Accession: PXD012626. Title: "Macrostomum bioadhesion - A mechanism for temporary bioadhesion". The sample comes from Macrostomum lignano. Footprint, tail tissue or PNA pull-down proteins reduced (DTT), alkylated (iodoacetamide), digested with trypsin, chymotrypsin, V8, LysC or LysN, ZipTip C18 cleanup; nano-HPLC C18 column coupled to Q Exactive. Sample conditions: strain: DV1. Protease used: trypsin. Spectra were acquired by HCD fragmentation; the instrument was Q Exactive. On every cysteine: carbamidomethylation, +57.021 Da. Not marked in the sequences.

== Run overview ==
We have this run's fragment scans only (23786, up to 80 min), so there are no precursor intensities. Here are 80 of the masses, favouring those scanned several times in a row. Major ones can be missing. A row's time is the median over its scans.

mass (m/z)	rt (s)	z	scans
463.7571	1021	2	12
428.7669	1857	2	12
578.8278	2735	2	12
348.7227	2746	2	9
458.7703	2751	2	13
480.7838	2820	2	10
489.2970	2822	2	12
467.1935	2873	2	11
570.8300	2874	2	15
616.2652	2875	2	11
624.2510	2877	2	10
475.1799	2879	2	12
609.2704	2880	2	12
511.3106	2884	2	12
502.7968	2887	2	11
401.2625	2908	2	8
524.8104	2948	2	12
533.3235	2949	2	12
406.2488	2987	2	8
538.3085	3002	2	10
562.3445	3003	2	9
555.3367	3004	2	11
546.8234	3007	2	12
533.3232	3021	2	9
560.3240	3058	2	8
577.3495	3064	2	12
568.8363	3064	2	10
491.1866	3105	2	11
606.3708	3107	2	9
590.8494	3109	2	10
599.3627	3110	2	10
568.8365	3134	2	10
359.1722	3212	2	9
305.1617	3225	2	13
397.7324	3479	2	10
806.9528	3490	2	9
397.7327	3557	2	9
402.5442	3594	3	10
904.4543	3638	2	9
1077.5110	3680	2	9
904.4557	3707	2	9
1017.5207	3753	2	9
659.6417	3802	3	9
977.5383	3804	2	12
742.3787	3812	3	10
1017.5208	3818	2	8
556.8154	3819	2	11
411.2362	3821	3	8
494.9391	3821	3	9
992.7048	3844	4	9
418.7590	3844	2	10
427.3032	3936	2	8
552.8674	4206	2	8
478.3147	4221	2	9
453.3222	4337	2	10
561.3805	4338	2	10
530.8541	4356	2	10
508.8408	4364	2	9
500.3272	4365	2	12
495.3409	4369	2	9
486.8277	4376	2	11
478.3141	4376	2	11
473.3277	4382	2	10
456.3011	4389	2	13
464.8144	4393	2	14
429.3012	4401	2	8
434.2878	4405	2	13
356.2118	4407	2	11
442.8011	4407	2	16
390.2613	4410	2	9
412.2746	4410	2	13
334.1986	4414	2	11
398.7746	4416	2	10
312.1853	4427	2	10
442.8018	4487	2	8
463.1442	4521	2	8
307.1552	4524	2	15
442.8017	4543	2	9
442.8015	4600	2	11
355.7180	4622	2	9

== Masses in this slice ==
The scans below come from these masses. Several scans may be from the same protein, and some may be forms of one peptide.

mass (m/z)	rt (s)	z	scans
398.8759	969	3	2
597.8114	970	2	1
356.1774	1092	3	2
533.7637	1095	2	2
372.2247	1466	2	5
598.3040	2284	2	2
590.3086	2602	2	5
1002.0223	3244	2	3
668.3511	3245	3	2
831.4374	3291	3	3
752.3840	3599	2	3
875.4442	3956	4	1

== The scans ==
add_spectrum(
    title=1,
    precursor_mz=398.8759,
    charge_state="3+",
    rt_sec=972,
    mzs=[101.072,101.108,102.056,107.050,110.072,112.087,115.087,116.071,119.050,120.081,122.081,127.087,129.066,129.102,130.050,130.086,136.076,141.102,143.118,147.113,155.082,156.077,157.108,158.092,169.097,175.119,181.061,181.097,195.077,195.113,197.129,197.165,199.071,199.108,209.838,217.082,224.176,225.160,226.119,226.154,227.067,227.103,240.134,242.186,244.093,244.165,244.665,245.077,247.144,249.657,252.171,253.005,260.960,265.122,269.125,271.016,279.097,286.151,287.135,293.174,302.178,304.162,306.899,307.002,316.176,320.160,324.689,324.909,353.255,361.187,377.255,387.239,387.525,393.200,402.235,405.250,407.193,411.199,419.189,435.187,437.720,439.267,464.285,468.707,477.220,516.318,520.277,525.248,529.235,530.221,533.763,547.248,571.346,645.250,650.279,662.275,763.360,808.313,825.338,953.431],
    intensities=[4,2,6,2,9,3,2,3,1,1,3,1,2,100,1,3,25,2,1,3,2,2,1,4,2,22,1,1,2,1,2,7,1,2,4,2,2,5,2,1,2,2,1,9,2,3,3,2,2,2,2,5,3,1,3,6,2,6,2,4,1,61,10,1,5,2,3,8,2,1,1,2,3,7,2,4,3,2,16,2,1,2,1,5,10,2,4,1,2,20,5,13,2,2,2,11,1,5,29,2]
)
Putative peptide: KLKYDQDER, 0.99
Fragment annotation: {"304.162": "y2", "825.338": "y6", "136.076": "Y immonium", "175.119": "y1", "530.221": "y4-NH3", "419.189": "y3", "547.248": "y4", "662.275": "y5", "477.220": "y7(2+)", "242.186": "b2", "393.200": "precursor-NH3(3+)", "102.056": "E immonium", "286.151": "y2-H2O", "468.707": "y7-NH3(2+)", "316.176": "b5-NH3(2+)", "808.313": "y6-NH3", "225.160": "b2-NH3", "533.763": "y8(2+)", "101.072": "Q immonium", "158.092": "y1-NH3", "405.250": "int. LKY", "520.277": "int. LKYD", "407.193": "int. KYD", "112.087": "R-NH3 immonium", "324.689": "b5(2+)", "287.135": "y2-NH3", "516.318": "b4-NH3", "217.082": "int. DE-CO", "529.235": "y4-H2O", "645.250": "y5-NH3", "245.077": "int. DE", "353.255": "b3-NH3", "953.431": "y7", "279.097": "int. YD", "101.108": "a1", "224.176": "b2-H2O", "227.067": "int. DE-H2O", "244.093": "int. DQ", "265.122": "y4-H2O(2+)", "525.248": "y8-NH3(2+)", "157.108": "y1-H2O", "437.720": "b7-NH3(2+)"}

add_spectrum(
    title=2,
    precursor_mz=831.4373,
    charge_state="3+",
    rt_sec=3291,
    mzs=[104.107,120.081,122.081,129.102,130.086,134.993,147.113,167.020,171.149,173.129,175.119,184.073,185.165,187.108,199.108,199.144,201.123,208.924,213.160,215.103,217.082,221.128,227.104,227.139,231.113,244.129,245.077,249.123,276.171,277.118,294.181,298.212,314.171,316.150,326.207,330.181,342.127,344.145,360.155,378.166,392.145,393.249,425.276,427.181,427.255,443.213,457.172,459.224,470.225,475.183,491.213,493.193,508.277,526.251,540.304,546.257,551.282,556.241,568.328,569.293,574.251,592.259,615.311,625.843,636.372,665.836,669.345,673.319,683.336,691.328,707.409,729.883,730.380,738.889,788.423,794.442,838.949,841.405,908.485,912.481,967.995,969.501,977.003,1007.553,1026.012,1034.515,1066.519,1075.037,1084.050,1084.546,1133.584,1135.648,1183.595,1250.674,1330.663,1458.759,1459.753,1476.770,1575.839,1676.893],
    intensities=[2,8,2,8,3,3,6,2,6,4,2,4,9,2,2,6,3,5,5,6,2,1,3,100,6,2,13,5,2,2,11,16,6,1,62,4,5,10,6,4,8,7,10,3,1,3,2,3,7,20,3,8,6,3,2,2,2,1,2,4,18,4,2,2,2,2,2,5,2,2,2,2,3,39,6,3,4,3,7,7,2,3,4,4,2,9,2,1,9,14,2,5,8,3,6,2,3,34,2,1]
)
Putative peptide: [+42.0106]-ALVVDEFTVPEDKVNSAKDVFK, 0.99
Fragment annotation: {"227.139": "b2", "326.207": "b3", "738.889": "y13(2+)", "1476.770": "y13", "298.212": "a3", "1084.546": "y19(2+) M+1", "245.077": "int. DE", "294.181": "y2", "425.276": "b4", "344.145": "int. VDE", "1034.515": "y18(2+)", "1084.050": "y19(2+)", "185.165": "int. LV-CO", "493.193": "int. DEFT", "129.102": "y1-H2O", "120.081": "F immonium", "392.145": "int. DEF", "908.485": "y8", "470.225": "int. PEDK", "393.249": "y3", "912.481": "y16(2+)", "360.155": "int. EFT-H2O", "199.144": "a2", "788.423": "y14(2+)", "231.113": "int. FT-H2O", "508.277": "y4", "314.171": "int. VVD", "147.113": "y1", "215.103": "int. VD", "213.160": "int. LV", "249.123": "int. FT", "342.127": "int. PED", "1135.648": "y10", "838.949": "y15(2+)", "173.129": "int. TV-CO", "1007.553": "y9", "569.293": "int. PEDKV", "977.003": "y17(2+)", "378.166": "int. EFT", "227.104": "int. PE", "730.380": "y13-NH3(2+)", "794.442": "y7", "1250.674": "y11", "1459.753": "y13-NH3", "443.213": "int. VVDE", "491.213": "int. VDEF", "201.123": "int. TV", "130.086": "y1-NH3", "1458.759": "y13-H2O", "625.843": "y11(2+)", "729.883": "y13-H2O(2+)", "277.118": "int. EF", "636.372": "y5", "540.304": "b5", "1575.839": "y14", "217.082": "int. DE-CO", "669.345": "b6", "707.409": "y6", "1133.584": "y20(2+)", "199.108": "int. PE-CO", "1026.012": "y18-NH3(2+)", "244.129": "int. DK", "683.336": "int. PEDKVN", "568.328": "y10(2+)", "967.995": "y17-H2O(2+)", "187.108": "int. VD-CO", "276.171": "y2-H2O", "1676.893": "y15", "427.255": "int. LVVD", "1075.037": "y19-H2O(2+)", "221.128": "int. FT-CO"}

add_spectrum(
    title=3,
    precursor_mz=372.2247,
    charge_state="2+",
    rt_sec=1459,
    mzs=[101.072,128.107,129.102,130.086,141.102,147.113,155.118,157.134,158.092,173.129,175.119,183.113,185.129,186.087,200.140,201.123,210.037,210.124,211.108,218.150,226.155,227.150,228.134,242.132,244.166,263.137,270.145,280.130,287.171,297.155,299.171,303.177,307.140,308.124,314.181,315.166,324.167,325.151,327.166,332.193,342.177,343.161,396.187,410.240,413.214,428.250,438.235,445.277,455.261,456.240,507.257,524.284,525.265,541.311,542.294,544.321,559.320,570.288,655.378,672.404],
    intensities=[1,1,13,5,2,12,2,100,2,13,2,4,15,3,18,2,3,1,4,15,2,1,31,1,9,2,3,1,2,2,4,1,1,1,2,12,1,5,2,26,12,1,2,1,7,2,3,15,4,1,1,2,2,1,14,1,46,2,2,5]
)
Putative peptide: ALNLNAK, 0.99
Fragment annotation: {"157.134": "a2", "559.320": "y5", "228.134": "int. LN", "332.193": "y3", "200.140": "y2-H2O", "185.129": "b2", "218.150": "y2", "445.277": "y4", "542.294": "y5-NH3", "129.102": "y1-H2O", "147.113": "y1", "342.177": "int. NLN", "315.166": "y3-NH3", "413.214": "int. NLNA", "672.404": "y6", "130.086": "y1-NH3", "299.171": "b3", "455.261": "int. LNLN", "186.087": "int. NA", "428.250": "y4-NH3", "158.092": "int. NA-CO", "201.123": "y2-NH3", "314.181": "y3-H2O", "655.378": "y6-NH3"}

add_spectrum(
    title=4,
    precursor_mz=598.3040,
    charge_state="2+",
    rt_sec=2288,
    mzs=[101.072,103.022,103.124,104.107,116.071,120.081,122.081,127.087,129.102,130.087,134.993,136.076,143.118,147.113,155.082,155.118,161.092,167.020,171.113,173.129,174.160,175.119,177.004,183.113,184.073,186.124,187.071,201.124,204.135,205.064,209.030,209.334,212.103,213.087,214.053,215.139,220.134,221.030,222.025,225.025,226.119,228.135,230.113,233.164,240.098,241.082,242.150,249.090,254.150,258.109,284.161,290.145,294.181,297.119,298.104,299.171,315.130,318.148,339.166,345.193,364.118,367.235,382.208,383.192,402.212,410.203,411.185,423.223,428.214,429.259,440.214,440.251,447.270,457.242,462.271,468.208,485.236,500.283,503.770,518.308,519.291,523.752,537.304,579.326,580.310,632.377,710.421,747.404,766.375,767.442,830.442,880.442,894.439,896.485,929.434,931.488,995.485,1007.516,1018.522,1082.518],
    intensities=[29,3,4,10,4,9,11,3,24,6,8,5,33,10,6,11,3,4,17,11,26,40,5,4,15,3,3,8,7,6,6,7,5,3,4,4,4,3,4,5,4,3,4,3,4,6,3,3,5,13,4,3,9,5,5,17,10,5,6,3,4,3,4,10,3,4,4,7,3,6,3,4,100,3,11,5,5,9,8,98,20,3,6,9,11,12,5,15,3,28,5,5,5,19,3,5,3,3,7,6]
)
Putative peptide: ISTM[+15.9949]DLGPAFK, 0.90
Fragment annotation: {"129.102": "y1-H2O", "519.291": "y5", "747.404": "y7", "632.377": "y6", "173.129": "a2", "462.271": "y4", "147.113": "y1", "294.181": "y2", "120.081": "F immonium", "201.124": "b2", "1018.522": "y10-CH4SO", "130.087": "y1-NH3", "1082.518": "y10", "830.442": "y8-CH4SO", "931.488": "y9-CH4SO", "894.439": "y8", "183.113": "b2-H2O", "284.161": "b3-H2O", "995.485": "y9"}
Another precursor seems to contribute: GLQEGIPPLDR (2+), giving b2 171.113, y1 175.119, y2 290.145, b3 299.171, b4 428.214, b5 485.236, y4 500.283, y6 710.421, y7 767.442, y8 896.485

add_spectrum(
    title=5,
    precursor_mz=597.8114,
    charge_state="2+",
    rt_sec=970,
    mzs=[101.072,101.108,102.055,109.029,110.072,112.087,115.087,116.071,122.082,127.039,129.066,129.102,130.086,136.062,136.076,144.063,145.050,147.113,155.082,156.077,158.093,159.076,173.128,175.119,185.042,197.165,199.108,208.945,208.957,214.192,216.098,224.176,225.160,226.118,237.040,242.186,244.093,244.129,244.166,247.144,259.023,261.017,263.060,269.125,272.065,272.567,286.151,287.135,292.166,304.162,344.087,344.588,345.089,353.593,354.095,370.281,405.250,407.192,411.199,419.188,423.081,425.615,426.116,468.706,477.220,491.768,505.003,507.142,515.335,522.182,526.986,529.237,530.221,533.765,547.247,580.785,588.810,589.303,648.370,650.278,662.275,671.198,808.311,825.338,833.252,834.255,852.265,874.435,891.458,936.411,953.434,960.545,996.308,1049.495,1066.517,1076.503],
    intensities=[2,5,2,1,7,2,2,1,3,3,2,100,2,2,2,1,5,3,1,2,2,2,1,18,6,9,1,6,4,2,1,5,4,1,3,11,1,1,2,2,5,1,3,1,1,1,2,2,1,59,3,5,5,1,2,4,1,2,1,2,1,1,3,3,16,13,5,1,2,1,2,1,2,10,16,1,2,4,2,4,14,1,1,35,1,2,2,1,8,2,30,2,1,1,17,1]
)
The same neutral mass as scan 1, at another charge and at about the same time. Shared peaks include that scan's y2, y3, y4, y5, y6, y7, y7(2+) and y8(2+).
Putative peptide: KLKYDQDER, 0.99
Fragment annotation: {"304.162": "y2", "825.338": "y6", "953.434": "y7", "175.119": "y1", "1066.517": "y8", "547.247": "y4", "477.220": "y7(2+)", "662.275": "y5", "242.186": "b2", "533.765": "y8(2+)", "891.458": "b7", "101.108": "a1", "224.176": "b2-H2O", "225.160": "b2-NH3", "370.281": "b3", "468.706": "y7-NH3(2+)", "515.335": "b4-H2O", "588.810": "precursor-H2O(2+)", "101.072": "Q immonium", "102.055": "E immonium", "214.192": "a2", "287.135": "y2-NH3", "286.151": "y2-H2O", "112.087": "R-NH3 immonium", "158.093": "y1-NH3", "136.076": "Y immonium", "648.370": "b5", "530.221": "y4-NH3", "936.411": "y7-NH3", "419.188": "y3", "407.192": "int. KYD", "874.435": "b7-NH3", "292.166": "int. KY", "529.237": "y4-H2O", "244.093": "int. DQ", "808.311": "y6-NH3", "522.182": "int. YDQD", "405.250": "int. LKY", "1049.495": "y8-NH3", "216.098": "int. DQ-CO"}

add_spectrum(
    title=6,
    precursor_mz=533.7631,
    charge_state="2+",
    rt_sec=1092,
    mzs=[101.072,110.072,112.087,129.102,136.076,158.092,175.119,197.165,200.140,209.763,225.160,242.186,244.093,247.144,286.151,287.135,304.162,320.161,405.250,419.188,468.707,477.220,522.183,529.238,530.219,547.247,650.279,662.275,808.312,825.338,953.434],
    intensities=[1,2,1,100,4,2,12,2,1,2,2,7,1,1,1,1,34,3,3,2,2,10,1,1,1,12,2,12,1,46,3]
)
Against scan 1, this peptide measures about 128.09 Da lighter. The peaks in common include that scan's y1, y2, y3, y4, y5, y6, y7 and y7(2+).
Putative peptide: LKYDQDER, 0.99
Fragment annotation: {"825.338": "y6", "304.162": "y2", "547.247": "y4", "662.275": "y5", "175.119": "y1", "477.220": "y7(2+)", "242.186": "b2", "136.076": "Y immonium", "405.250": "b3", "953.434": "y7", "225.160": "b2-NH3", "468.707": "y7-NH3(2+)", "158.092": "y1-NH3", "419.188": "y3", "530.219": "y4-NH3", "244.093": "int. DQ", "101.072": "Q immonium", "808.312": "y6-NH3", "522.183": "int. YDQD", "287.135": "y2-NH3", "529.238": "y4-H2O", "286.151": "y2-H2O", "112.087": "R-NH3 immonium"}

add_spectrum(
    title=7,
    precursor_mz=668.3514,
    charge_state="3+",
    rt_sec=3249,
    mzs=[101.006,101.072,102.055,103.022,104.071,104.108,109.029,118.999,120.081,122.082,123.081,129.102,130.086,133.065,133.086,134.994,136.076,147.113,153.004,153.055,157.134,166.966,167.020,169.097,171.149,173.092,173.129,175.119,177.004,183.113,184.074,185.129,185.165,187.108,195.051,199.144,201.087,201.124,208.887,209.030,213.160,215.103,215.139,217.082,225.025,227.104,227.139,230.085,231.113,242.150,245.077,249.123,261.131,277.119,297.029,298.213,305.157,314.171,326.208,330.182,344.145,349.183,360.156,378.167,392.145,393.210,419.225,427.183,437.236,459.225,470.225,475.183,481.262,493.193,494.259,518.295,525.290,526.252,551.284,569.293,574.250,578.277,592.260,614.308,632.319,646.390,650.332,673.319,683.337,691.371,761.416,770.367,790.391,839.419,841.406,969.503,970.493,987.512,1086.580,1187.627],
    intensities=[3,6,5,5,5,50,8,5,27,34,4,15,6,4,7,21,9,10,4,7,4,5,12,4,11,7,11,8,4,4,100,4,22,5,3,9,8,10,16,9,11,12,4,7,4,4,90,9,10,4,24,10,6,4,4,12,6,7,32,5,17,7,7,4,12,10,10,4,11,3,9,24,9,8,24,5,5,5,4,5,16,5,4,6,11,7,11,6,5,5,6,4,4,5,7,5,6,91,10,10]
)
Against scan 2, the neutral mass is about 489.26 Da lighter. The peaks in common include that scan's b2, b3 and y1. Moved by the same mass: that scan's y8 to 419.225 (y4 here), y9 to 518.295 (y5 here), y10 to 646.390 (y6 here), y11 to 761.416 (y7 here), y13 to 987.512 (y9 here).
Putative peptide: [+42.0106]-ALVVDEFTVPEDKVNSAK, 0.99
Fragment annotation: {"987.512": "y9", "227.139": "b2", "326.208": "b3", "120.081": "F immonium", "494.259": "y9(2+)", "344.145": "int. VDE", "129.102": "y1-H2O", "298.213": "a3", "392.145": "int. DEF", "147.113": "y1", "201.124": "y2-NH3", "1187.627": "y11", "419.225": "y4", "1086.580": "y10", "199.144": "a2", "470.225": "int. PEDK", "493.193": "int. DEFT", "360.156": "int. EFT-H2O", "314.171": "int. VVD", "646.390": "y6", "761.416": "y7", "130.086": "y1-NH3", "970.493": "y9-NH3", "518.295": "y5", "102.055": "E immonium", "683.337": "int. PEDKVN", "969.503": "y9-H2O", "839.419": "y15(2+)", "569.293": "int. PEDKV", "378.167": "int. EFT"}

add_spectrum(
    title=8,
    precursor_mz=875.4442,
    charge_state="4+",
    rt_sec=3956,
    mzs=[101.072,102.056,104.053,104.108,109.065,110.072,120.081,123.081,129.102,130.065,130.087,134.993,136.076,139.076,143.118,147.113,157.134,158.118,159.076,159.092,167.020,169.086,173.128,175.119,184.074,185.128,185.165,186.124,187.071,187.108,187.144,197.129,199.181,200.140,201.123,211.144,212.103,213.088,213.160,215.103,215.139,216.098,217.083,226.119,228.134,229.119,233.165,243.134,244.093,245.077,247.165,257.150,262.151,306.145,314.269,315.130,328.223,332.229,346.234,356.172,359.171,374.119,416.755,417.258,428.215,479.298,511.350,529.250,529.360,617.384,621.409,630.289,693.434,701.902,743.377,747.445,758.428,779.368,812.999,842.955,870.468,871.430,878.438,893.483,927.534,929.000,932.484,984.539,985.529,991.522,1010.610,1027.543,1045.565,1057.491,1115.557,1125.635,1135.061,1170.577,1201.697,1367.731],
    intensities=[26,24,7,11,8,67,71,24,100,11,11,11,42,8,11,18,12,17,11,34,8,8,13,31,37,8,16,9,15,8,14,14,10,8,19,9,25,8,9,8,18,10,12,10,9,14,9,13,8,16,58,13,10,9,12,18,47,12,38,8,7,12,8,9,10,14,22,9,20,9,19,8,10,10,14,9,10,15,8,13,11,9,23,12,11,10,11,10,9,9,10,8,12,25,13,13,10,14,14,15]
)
Putative peptide: ADQLKEWADLVDEEATGFINQDGFLTLFGKK, 0.99
Fragment annotation: {"129.102": "y1-H2O", "120.081": "F immonium", "328.223": "int. LTL", "159.092": "W immonium", "101.072": "Q immonium", "1057.491": "b9", "102.056": "E immonium", "147.113": "y1", "315.130": "b3", "187.071": "b2", "1367.731": "y12", "479.298": "y4", "1170.577": "b10", "842.955": "y15(2+)", "1125.635": "y10", "1115.557": "y20(2+)", "893.483": "y16(2+)", "374.119": "int. DEE", "332.229": "y3", "130.087": "y1-NH3", "159.076": "a2", "428.215": "b4", "1010.610": "y9", "929.000": "y17(2+)", "693.434": "y6", "871.430": "b7", "529.250": "b9(2+)", "306.145": "int. TGF"}

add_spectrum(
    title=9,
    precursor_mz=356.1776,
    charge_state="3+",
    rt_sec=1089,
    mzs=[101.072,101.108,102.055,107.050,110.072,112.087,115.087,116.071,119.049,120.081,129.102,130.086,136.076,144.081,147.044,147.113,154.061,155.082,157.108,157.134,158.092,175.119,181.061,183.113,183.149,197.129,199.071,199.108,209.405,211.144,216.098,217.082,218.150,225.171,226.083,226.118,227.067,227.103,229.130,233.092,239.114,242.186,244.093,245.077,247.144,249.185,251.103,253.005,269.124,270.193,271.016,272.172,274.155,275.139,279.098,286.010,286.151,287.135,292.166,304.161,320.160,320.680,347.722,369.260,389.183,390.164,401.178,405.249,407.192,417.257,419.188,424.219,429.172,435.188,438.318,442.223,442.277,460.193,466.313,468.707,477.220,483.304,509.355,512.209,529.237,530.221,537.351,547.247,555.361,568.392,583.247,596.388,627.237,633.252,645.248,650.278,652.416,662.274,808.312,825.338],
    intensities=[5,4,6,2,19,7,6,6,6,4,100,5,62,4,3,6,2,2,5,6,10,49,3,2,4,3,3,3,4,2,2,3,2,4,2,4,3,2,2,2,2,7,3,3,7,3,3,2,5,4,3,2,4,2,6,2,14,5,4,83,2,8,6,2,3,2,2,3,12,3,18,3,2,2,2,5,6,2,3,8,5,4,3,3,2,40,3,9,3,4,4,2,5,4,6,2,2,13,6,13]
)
Same neutral mass as scan 6, in a different charge state and at about the same time. The peaks in common include that scan's b3, y1, y2, y3, y4, y5, y6 and y7(2+).
Putative peptide: LKYDQDER, 0.99
Fragment annotation: {"304.161": "y2", "136.076": "Y immonium", "175.119": "y1", "530.221": "y4-NH3", "419.188": "y3", "286.151": "y2-H2O", "662.274": "y5", "825.338": "y6", "407.192": "int. KYD", "158.092": "y1-NH3", "547.247": "y4", "468.707": "y7-NH3(2+)", "112.087": "R-NH3 immonium", "242.186": "b2", "102.055": "E immonium", "279.098": "int. YD", "645.248": "y5-NH3", "808.312": "y6-NH3", "101.072": "Q immonium", "477.220": "y7(2+)", "157.108": "y1-H2O", "287.135": "y2-NH3", "292.166": "int. KY", "101.108": "K immonium", "405.249": "b3", "244.093": "int. DQ", "217.082": "int. DE-CO", "251.103": "int. YD-CO", "227.067": "int. DE-H2O", "245.077": "int. DE", "529.237": "y4-H2O", "401.178": "y3-H2O", "216.098": "int. DQ-CO"}

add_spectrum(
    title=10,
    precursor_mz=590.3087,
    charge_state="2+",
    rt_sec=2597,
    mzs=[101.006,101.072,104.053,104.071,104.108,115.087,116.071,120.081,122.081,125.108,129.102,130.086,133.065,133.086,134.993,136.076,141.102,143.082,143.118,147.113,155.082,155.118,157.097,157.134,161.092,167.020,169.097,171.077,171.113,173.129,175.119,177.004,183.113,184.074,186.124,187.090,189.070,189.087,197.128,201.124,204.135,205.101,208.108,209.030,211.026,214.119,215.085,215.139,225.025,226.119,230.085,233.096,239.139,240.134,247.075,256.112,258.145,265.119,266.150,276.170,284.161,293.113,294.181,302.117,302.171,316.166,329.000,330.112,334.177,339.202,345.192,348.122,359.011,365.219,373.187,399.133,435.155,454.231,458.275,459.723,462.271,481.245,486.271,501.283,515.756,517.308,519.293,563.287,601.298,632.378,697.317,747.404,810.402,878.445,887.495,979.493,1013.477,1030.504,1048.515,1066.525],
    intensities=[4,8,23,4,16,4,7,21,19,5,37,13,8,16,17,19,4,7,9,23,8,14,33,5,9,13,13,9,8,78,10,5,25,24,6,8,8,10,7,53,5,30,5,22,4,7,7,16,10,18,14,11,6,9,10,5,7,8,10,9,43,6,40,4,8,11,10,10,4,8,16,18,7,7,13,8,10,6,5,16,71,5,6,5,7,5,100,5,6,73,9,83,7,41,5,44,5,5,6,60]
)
Against scan 4, this peptide measures about 15.99 Da lighter. Recurring here: scan 4's b2, y1, y2, y4, y5, y6 and y7. Shifted by that mass: that scan's y8 to 878.445, y9 to 979.493, y10 to 1066.525.
Putative peptide: ISTMDLGPAFK, 0.99
Fragment annotation: {"519.293": "y5", "747.404": "y7", "173.129": "a2", "632.378": "y6", "462.271": "y4", "1066.525": "y10", "201.124": "b2", "979.493": "y9", "284.161": "b3-H2O", "878.445": "y8", "294.181": "y2", "129.102": "y1-H2O", "205.101": "int. TM-CO", "183.113": "b2-H2O", "104.053": "M immonium", "147.113": "y1", "120.081": "F immonium", "226.119": "int. GPA", "348.122": "int. TMD", "169.097": "int. PA", "373.187": "int. GPAF", "130.086": "y1-NH3", "316.166": "int. PAF", "233.096": "int. TM", "189.087": "int. ST", "330.112": "int. TMD-H2O", "247.075": "int. MD", "435.155": "int. STMD", "276.170": "y2-H2O", "171.077": "int. ST-H2O", "161.092": "int. ST-CO", "143.118": "int. LG-CO", "171.113": "int. LG", "339.202": "int. LGPA", "302.171": "b3", "155.082": "int. GP", "215.085": "int. TM-H2O", "365.219": "y3", "1048.515": "y10-H2O", "481.245": "y9-H2O(2+)", "141.102": "int. PA-CO"}

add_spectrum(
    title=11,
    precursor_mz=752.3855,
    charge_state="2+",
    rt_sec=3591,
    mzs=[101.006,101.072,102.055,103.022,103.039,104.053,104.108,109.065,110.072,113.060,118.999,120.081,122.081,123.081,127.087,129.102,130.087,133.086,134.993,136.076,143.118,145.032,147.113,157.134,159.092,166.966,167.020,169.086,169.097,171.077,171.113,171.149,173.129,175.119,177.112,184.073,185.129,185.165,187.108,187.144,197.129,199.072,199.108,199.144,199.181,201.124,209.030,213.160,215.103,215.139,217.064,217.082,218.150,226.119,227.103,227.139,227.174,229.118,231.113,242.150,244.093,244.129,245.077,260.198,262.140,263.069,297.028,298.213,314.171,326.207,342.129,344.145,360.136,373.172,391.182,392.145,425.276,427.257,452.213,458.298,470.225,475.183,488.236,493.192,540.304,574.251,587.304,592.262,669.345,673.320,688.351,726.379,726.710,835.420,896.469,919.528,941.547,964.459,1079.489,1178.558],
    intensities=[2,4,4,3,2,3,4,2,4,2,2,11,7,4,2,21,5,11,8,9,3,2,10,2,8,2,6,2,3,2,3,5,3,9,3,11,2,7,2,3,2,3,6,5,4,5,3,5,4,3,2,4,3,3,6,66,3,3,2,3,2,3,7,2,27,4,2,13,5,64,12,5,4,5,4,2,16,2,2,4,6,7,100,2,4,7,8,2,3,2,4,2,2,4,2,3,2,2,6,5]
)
Against scan 7, the neutral mass is about 499.28 Da lighter. The peaks in common include scan 7's b2, b3 and y1. Shifted by that mass: that scan's y7 to 262.140 (y2 here), y9 to 488.236 (y4 here), y10 to 587.304 (y5 here), y11 to 688.351 (y6 here).
Putative peptide: [+42.0106]-ALVVDEFTVPEDK, 0.99
Fragment annotation: {"488.236": "y4", "227.139": "b2", "326.207": "b3", "262.140": "y2", "129.102": "y1-H2O", "425.276": "b4", "298.213": "a3", "342.129": "int. PED", "120.081": "F immonium", "147.113": "y1", "587.304": "y5", "245.077": "int. DE", "185.165": "int. LV-CO", "227.103": "int. PE", "470.225": "y4-H2O", "1079.489": "y9", "199.108": "int. PE-CO", "314.171": "int. VVD", "1178.558": "y10", "344.145": "int. VDE", "373.172": "y3-H2O", "201.124": "int. TV", "130.087": "y1-NH3", "199.144": "a2", "213.160": "int. LV", "391.182": "y3", "688.351": "y6", "835.420": "y7", "215.103": "int. VD", "102.055": "E immonium", "217.082": "int. DE-CO", "540.304": "b5", "173.129": "int. TV-CO", "244.129": "y2-H2O", "669.345": "b6", "197.129": "int. VP", "964.459": "y8", "392.145": "int. DEF", "493.192": "int. DEFT", "427.257": "int. LVVD", "187.108": "int. VD-CO"}

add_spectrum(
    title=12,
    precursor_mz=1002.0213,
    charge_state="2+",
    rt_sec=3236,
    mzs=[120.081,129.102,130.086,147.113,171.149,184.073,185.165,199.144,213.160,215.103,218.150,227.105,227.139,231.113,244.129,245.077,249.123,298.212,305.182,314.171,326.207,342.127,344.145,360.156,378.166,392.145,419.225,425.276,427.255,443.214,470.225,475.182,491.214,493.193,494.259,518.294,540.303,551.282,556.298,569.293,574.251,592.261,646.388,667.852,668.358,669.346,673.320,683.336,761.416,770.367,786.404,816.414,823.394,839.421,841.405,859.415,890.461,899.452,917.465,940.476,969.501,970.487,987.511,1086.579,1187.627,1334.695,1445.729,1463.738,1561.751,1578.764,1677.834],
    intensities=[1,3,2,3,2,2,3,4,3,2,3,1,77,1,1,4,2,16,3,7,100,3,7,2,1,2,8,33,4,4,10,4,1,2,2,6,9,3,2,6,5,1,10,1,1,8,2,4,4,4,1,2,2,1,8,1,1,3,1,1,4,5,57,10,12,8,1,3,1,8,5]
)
Same neutral mass as scan 7, at another charge and at about the same time. Recurring here: scan 7's y5, y6, y7, y9, y9(2+), y10, y11 and y15(2+).
Putative peptide: [+42.0106]-ALVVDEFTVPEDKVNSAK, 0.99
Fragment annotation: {"326.207": "b3", "227.139": "b2", "987.511": "y9", "425.276": "b4", "298.212": "a3", "1187.627": "y11", "470.225": "int. PEDK", "1086.579": "y10", "646.388": "y6", "540.303": "b5", "419.225": "y4", "669.346": "b6", "1334.695": "y12", "1578.764": "y14", "314.171": "int. VVD", "344.145": "int. VDE", "569.293": "int. PEDKV", "518.294": "y5", "1677.834": "y15", "970.487": "y9-NH3", "761.416": "y7", "245.077": "int. DE", "199.144": "a2", "969.501": "y9-H2O", "443.214": "int. VVDE", "427.255": "int. LVVD", "683.336": "int. PEDKVN", "1463.738": "y13", "147.113": "y1", "213.160": "int. LV", "305.182": "y3", "129.102": "y1-H2O", "899.452": "b8-H2O", "218.150": "y2", "185.165": "int. LV-CO", "342.127": "int. PED", "215.103": "int. VD", "494.259": "y9(2+)", "360.156": "int. EFT-H2O", "130.086": "y1-NH3", "392.145": "int. DEF", "493.193": "int. DEFT", "249.123": "int. FT", "816.414": "b7", "120.081": "F immonium", "244.129": "int. DK", "227.105": "int. PE", "1561.751": "y14-NH3", "668.358": "y12(2+) M+1", "491.214": "int. VDEF", "1445.729": "y13-H2O", "231.113": "int. FT-H2O", "890.461": "y8", "839.421": "y15(2+)", "378.166": "int. EFT", "917.465": "b8", "667.852": "y12(2+)"}

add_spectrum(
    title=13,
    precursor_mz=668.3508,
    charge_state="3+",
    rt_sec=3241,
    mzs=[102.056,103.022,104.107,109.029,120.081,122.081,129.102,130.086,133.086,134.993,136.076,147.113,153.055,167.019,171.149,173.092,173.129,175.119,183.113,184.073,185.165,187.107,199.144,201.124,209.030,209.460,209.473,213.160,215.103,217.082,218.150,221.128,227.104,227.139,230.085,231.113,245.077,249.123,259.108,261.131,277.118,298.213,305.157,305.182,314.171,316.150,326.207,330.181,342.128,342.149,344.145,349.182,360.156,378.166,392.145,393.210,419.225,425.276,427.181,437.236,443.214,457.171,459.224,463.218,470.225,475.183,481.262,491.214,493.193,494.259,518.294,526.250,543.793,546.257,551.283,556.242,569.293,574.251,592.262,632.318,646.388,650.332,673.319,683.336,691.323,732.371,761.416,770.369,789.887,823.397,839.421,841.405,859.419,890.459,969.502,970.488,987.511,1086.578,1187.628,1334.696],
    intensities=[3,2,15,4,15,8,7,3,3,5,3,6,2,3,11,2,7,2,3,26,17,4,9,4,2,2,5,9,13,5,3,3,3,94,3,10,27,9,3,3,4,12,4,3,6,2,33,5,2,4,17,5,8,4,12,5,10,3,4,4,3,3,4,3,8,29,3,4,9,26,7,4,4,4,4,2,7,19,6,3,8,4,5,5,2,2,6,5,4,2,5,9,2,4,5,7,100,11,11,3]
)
The same precursor as scan 7 and at about the same time. Shared peaks include that scan's y5, y6, y7, y9, y9(2+), y10, y11 and y15(2+).
Putative peptide: [+42.0106]-ALVVDEFTVPEDKVNSAK, 0.99
Fragment annotation: {"987.511": "y9", "227.139": "b2", "326.207": "b3", "245.077": "int. DE", "494.259": "y9(2+)", "344.145": "int. VDE", "185.165": "int. LV-CO", "120.081": "F immonium", "215.103": "int. VD", "392.145": "int. DEF", "298.213": "a3", "1086.578": "y10", "1187.628": "y11", "419.225": "y4", "231.113": "int. FT-H2O", "213.160": "int. LV", "249.123": "int. FT", "493.193": "int. DEFT", "199.144": "a2", "470.225": "int. PEDK", "646.388": "y6", "360.156": "int. EFT-H2O", "569.293": "int. PEDKV", "970.488": "y9-NH3", "129.102": "y1-H2O", "518.294": "y5", "761.416": "y7", "147.113": "y1", "314.171": "int. VVD", "839.421": "y15(2+)", "217.082": "int. DE-CO", "969.502": "y9-H2O", "683.336": "int. PEDKVN", "789.887": "y14(2+)", "277.118": "int. EF", "890.459": "y8", "378.166": "int. EFT", "543.793": "y10(2+)", "187.107": "int. VD-CO", "201.124": "y2-NH3", "491.214": "int. VDEF", "425.276": "b4", "130.086": "y1-NH3", "305.182": "y3", "443.214": "int. VVDE", "227.104": "int. PE", "102.056": "E immonium", "218.150": "y2", "259.108": "int. EF-H2O", "221.128": "int. FT-CO", "1334.696": "y12", "732.371": "y13(2+)", "342.128": "int. PED"}

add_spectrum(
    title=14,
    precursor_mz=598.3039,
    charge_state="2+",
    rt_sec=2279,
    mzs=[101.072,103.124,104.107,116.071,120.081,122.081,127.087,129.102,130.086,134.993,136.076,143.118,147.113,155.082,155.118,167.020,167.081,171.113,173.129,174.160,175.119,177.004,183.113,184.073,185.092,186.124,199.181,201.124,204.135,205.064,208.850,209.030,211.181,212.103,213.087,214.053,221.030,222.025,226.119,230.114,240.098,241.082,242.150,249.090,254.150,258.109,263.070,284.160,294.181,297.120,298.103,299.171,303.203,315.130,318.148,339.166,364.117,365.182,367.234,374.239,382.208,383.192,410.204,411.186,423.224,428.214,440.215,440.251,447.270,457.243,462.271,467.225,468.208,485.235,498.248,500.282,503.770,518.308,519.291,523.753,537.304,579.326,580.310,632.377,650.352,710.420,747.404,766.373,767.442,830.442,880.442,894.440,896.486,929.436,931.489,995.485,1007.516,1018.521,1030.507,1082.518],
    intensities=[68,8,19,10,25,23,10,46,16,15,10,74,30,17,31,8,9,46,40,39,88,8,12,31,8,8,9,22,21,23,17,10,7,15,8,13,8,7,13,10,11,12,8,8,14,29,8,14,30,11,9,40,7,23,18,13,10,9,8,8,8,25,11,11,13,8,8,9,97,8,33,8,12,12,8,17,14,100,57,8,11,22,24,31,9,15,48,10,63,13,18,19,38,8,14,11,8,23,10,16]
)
Same precursor as scan 4 and at about the same time. The peaks in common include scan 4's y2, y4, y5, y6, y7, y8, y9 and y10.
Putative peptide: ISTM[+15.9949]DLGPAFK, 0.99
Fragment annotation: {"519.291": "y5", "747.404": "y7", "129.102": "y1-H2O", "173.129": "a2", "462.271": "y4", "632.377": "y6", "294.181": "y2", "147.113": "y1", "383.192": "int. DLGP", "120.081": "F immonium", "1018.521": "y10-CH4SO", "201.124": "b2", "894.440": "y8", "1082.518": "y10", "130.086": "y1-NH3", "931.489": "y9-CH4SO", "284.160": "b3-H2O", "830.442": "y8-CH4SO", "226.119": "int. GPA", "183.113": "b2-H2O", "995.485": "y9", "364.117": "int. TM[+15.9949]D", "498.248": "y9(2+)"}
Another precursor seems to contribute: GLQEGIPPLDR (2+), giving b2 171.113, y1 175.119, b3 299.171, b4 428.214, b5 485.235, y4 500.282, y6 710.420, y7 767.442, y8 896.486

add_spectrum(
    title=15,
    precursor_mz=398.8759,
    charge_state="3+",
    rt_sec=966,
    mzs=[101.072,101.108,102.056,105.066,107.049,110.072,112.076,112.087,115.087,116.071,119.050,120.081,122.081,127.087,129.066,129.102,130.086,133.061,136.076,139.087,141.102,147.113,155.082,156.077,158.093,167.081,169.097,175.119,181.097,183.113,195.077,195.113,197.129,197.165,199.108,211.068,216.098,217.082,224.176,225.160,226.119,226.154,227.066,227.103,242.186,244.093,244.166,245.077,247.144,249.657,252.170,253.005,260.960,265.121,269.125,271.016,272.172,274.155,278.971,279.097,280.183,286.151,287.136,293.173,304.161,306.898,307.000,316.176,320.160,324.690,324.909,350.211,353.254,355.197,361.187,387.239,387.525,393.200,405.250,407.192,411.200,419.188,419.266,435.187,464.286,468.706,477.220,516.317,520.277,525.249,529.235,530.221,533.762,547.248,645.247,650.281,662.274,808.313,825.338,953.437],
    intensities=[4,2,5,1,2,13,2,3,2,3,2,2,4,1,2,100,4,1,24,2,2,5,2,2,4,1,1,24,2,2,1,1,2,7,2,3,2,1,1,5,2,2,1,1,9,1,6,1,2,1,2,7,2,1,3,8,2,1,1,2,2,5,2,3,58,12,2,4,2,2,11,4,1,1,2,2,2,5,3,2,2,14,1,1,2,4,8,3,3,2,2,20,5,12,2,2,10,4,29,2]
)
Same precursor as scan 1 and at about the same time. The peaks in common include that scan's y2, y3, y4, y5, y6, y7, y7(2+) and y8(2+).
Putative peptide: KLKYDQDER, 0.99
Fragment annotation: {"304.161": "y2", "825.338": "y6", "136.076": "Y immonium", "175.119": "y1", "530.221": "y4-NH3", "419.188": "y3", "547.248": "y4", "662.274": "y5", "242.186": "b2", "477.220": "y7(2+)", "225.160": "b2-NH3", "393.200": "precursor-NH3(3+)", "102.056": "E immonium", "286.151": "y2-H2O", "533.762": "y8(2+)", "101.072": "Q immonium", "808.313": "y6-NH3", "468.706": "y7-NH3(2+)", "316.176": "b5-NH3(2+)", "158.093": "y1-NH3", "112.087": "R-NH3 immonium", "405.250": "int. LKY", "516.317": "b4-NH3", "520.277": "int. LKYD", "287.136": "y2-NH3", "324.690": "b5(2+)", "407.192": "int. KYD", "645.247": "y5-NH3", "529.235": "y4-H2O", "216.098": "int. DQ-CO", "101.108": "a1", "279.097": "int. YD", "525.249": "y8-NH3(2+)", "953.437": "y7", "217.082": "int. DE-CO", "353.254": "b3-NH3", "224.176": "b2-H2O", "265.121": "y4-H2O(2+)", "245.077": "int. DE", "227.066": "int. DE-H2O", "244.093": "int. DQ"}

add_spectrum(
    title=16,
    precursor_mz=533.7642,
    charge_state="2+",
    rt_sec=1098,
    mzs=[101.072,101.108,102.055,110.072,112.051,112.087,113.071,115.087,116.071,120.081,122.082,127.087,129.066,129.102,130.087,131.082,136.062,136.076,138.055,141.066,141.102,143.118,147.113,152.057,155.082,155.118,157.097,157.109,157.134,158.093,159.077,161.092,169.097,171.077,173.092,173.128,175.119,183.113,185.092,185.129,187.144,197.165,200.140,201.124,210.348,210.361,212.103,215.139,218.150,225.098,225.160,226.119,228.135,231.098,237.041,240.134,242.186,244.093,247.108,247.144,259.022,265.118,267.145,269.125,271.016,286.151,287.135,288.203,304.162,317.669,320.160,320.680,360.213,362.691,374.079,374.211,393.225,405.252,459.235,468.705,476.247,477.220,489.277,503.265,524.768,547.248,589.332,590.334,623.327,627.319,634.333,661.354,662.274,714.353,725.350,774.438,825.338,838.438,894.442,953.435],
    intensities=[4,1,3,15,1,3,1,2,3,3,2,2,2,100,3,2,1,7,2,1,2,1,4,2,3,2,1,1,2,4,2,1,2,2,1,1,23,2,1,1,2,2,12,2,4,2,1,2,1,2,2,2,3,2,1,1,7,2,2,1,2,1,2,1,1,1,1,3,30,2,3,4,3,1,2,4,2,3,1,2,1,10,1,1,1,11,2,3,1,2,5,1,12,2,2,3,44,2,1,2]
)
The same precursor as scan 6 and at about the same time. The peaks in common include scan 6's b3, y1, y2, y4, y5, y6, y7 and y7(2+).
Putative peptide: LKYDQDER, 0.99
Fragment annotation: {"825.338": "y6", "304.162": "y2", "175.119": "y1", "662.274": "y5", "547.248": "y4", "477.220": "y7(2+)", "136.076": "Y immonium", "242.186": "b2", "158.093": "y1-NH3", "101.072": "Q immonium", "102.055": "E immonium", "112.087": "R-NH3 immonium", "405.252": "b3", "953.435": "y7", "468.705": "y7-NH3(2+)", "225.160": "b2-NH3", "157.109": "y1-H2O", "287.135": "y2-NH3", "286.151": "y2-H2O", "101.108": "K immonium"}

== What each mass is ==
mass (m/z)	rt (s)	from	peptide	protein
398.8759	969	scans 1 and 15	KLKYDQDER	EF-hand domain-containing protein (A0A267H0I8)
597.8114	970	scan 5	KLKYDQDER	EF-hand domain-containing protein (A0A267H0I8)
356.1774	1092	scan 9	LKYDQDER	EF-hand domain-containing protein (A0A267H0I8)
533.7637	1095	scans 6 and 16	LKYDQDER	EF-hand domain-containing protein (A0A267H0I8)
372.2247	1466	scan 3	ALNLNAK	EF-hand domain-containing protein (A0A267H0I8)
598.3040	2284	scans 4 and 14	ISTM[+15.9949]DLGPAFK	EF-hand domain-containing protein (A0A267H0I8)
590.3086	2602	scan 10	ISTMDLGPAFK	EF-hand domain-containing protein (A0A267H0I8)
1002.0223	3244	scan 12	[+42.0106]-ALVVDEFTVPEDKVNSAK	EF-hand domain-containing protein (A0A267H0I8)
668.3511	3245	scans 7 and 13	[+42.0106]-ALVVDEFTVPEDKVNSAK	EF-hand domain-containing protein (A0A267H0I8)
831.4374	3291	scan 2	[+42.0106]-ALVVDEFTVPEDKVNSAKDVFK	EF-hand domain-containing protein (A0A267H0I8)
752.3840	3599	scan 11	[+42.0106]-ALVVDEFTVPEDK	EF-hand domain-containing protein (A0A267H0I8)
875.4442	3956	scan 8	ADQLKEWADLVDEEATGFINQDGFLTLFGKK	EF-hand domain-containing protein (A0A267H0I8)

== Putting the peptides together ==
- Scans 1, 2, 3, 4, 5, 6, 7, 8, 9, 10, 11, 12, 13, 14, 15 and 16: 8 peptides of EF-hand domain-containing protein (BOX15_Mlig012703g3, A0A267H0I8). These scans cover residues 36-57 and 67-123 of its 188 residues.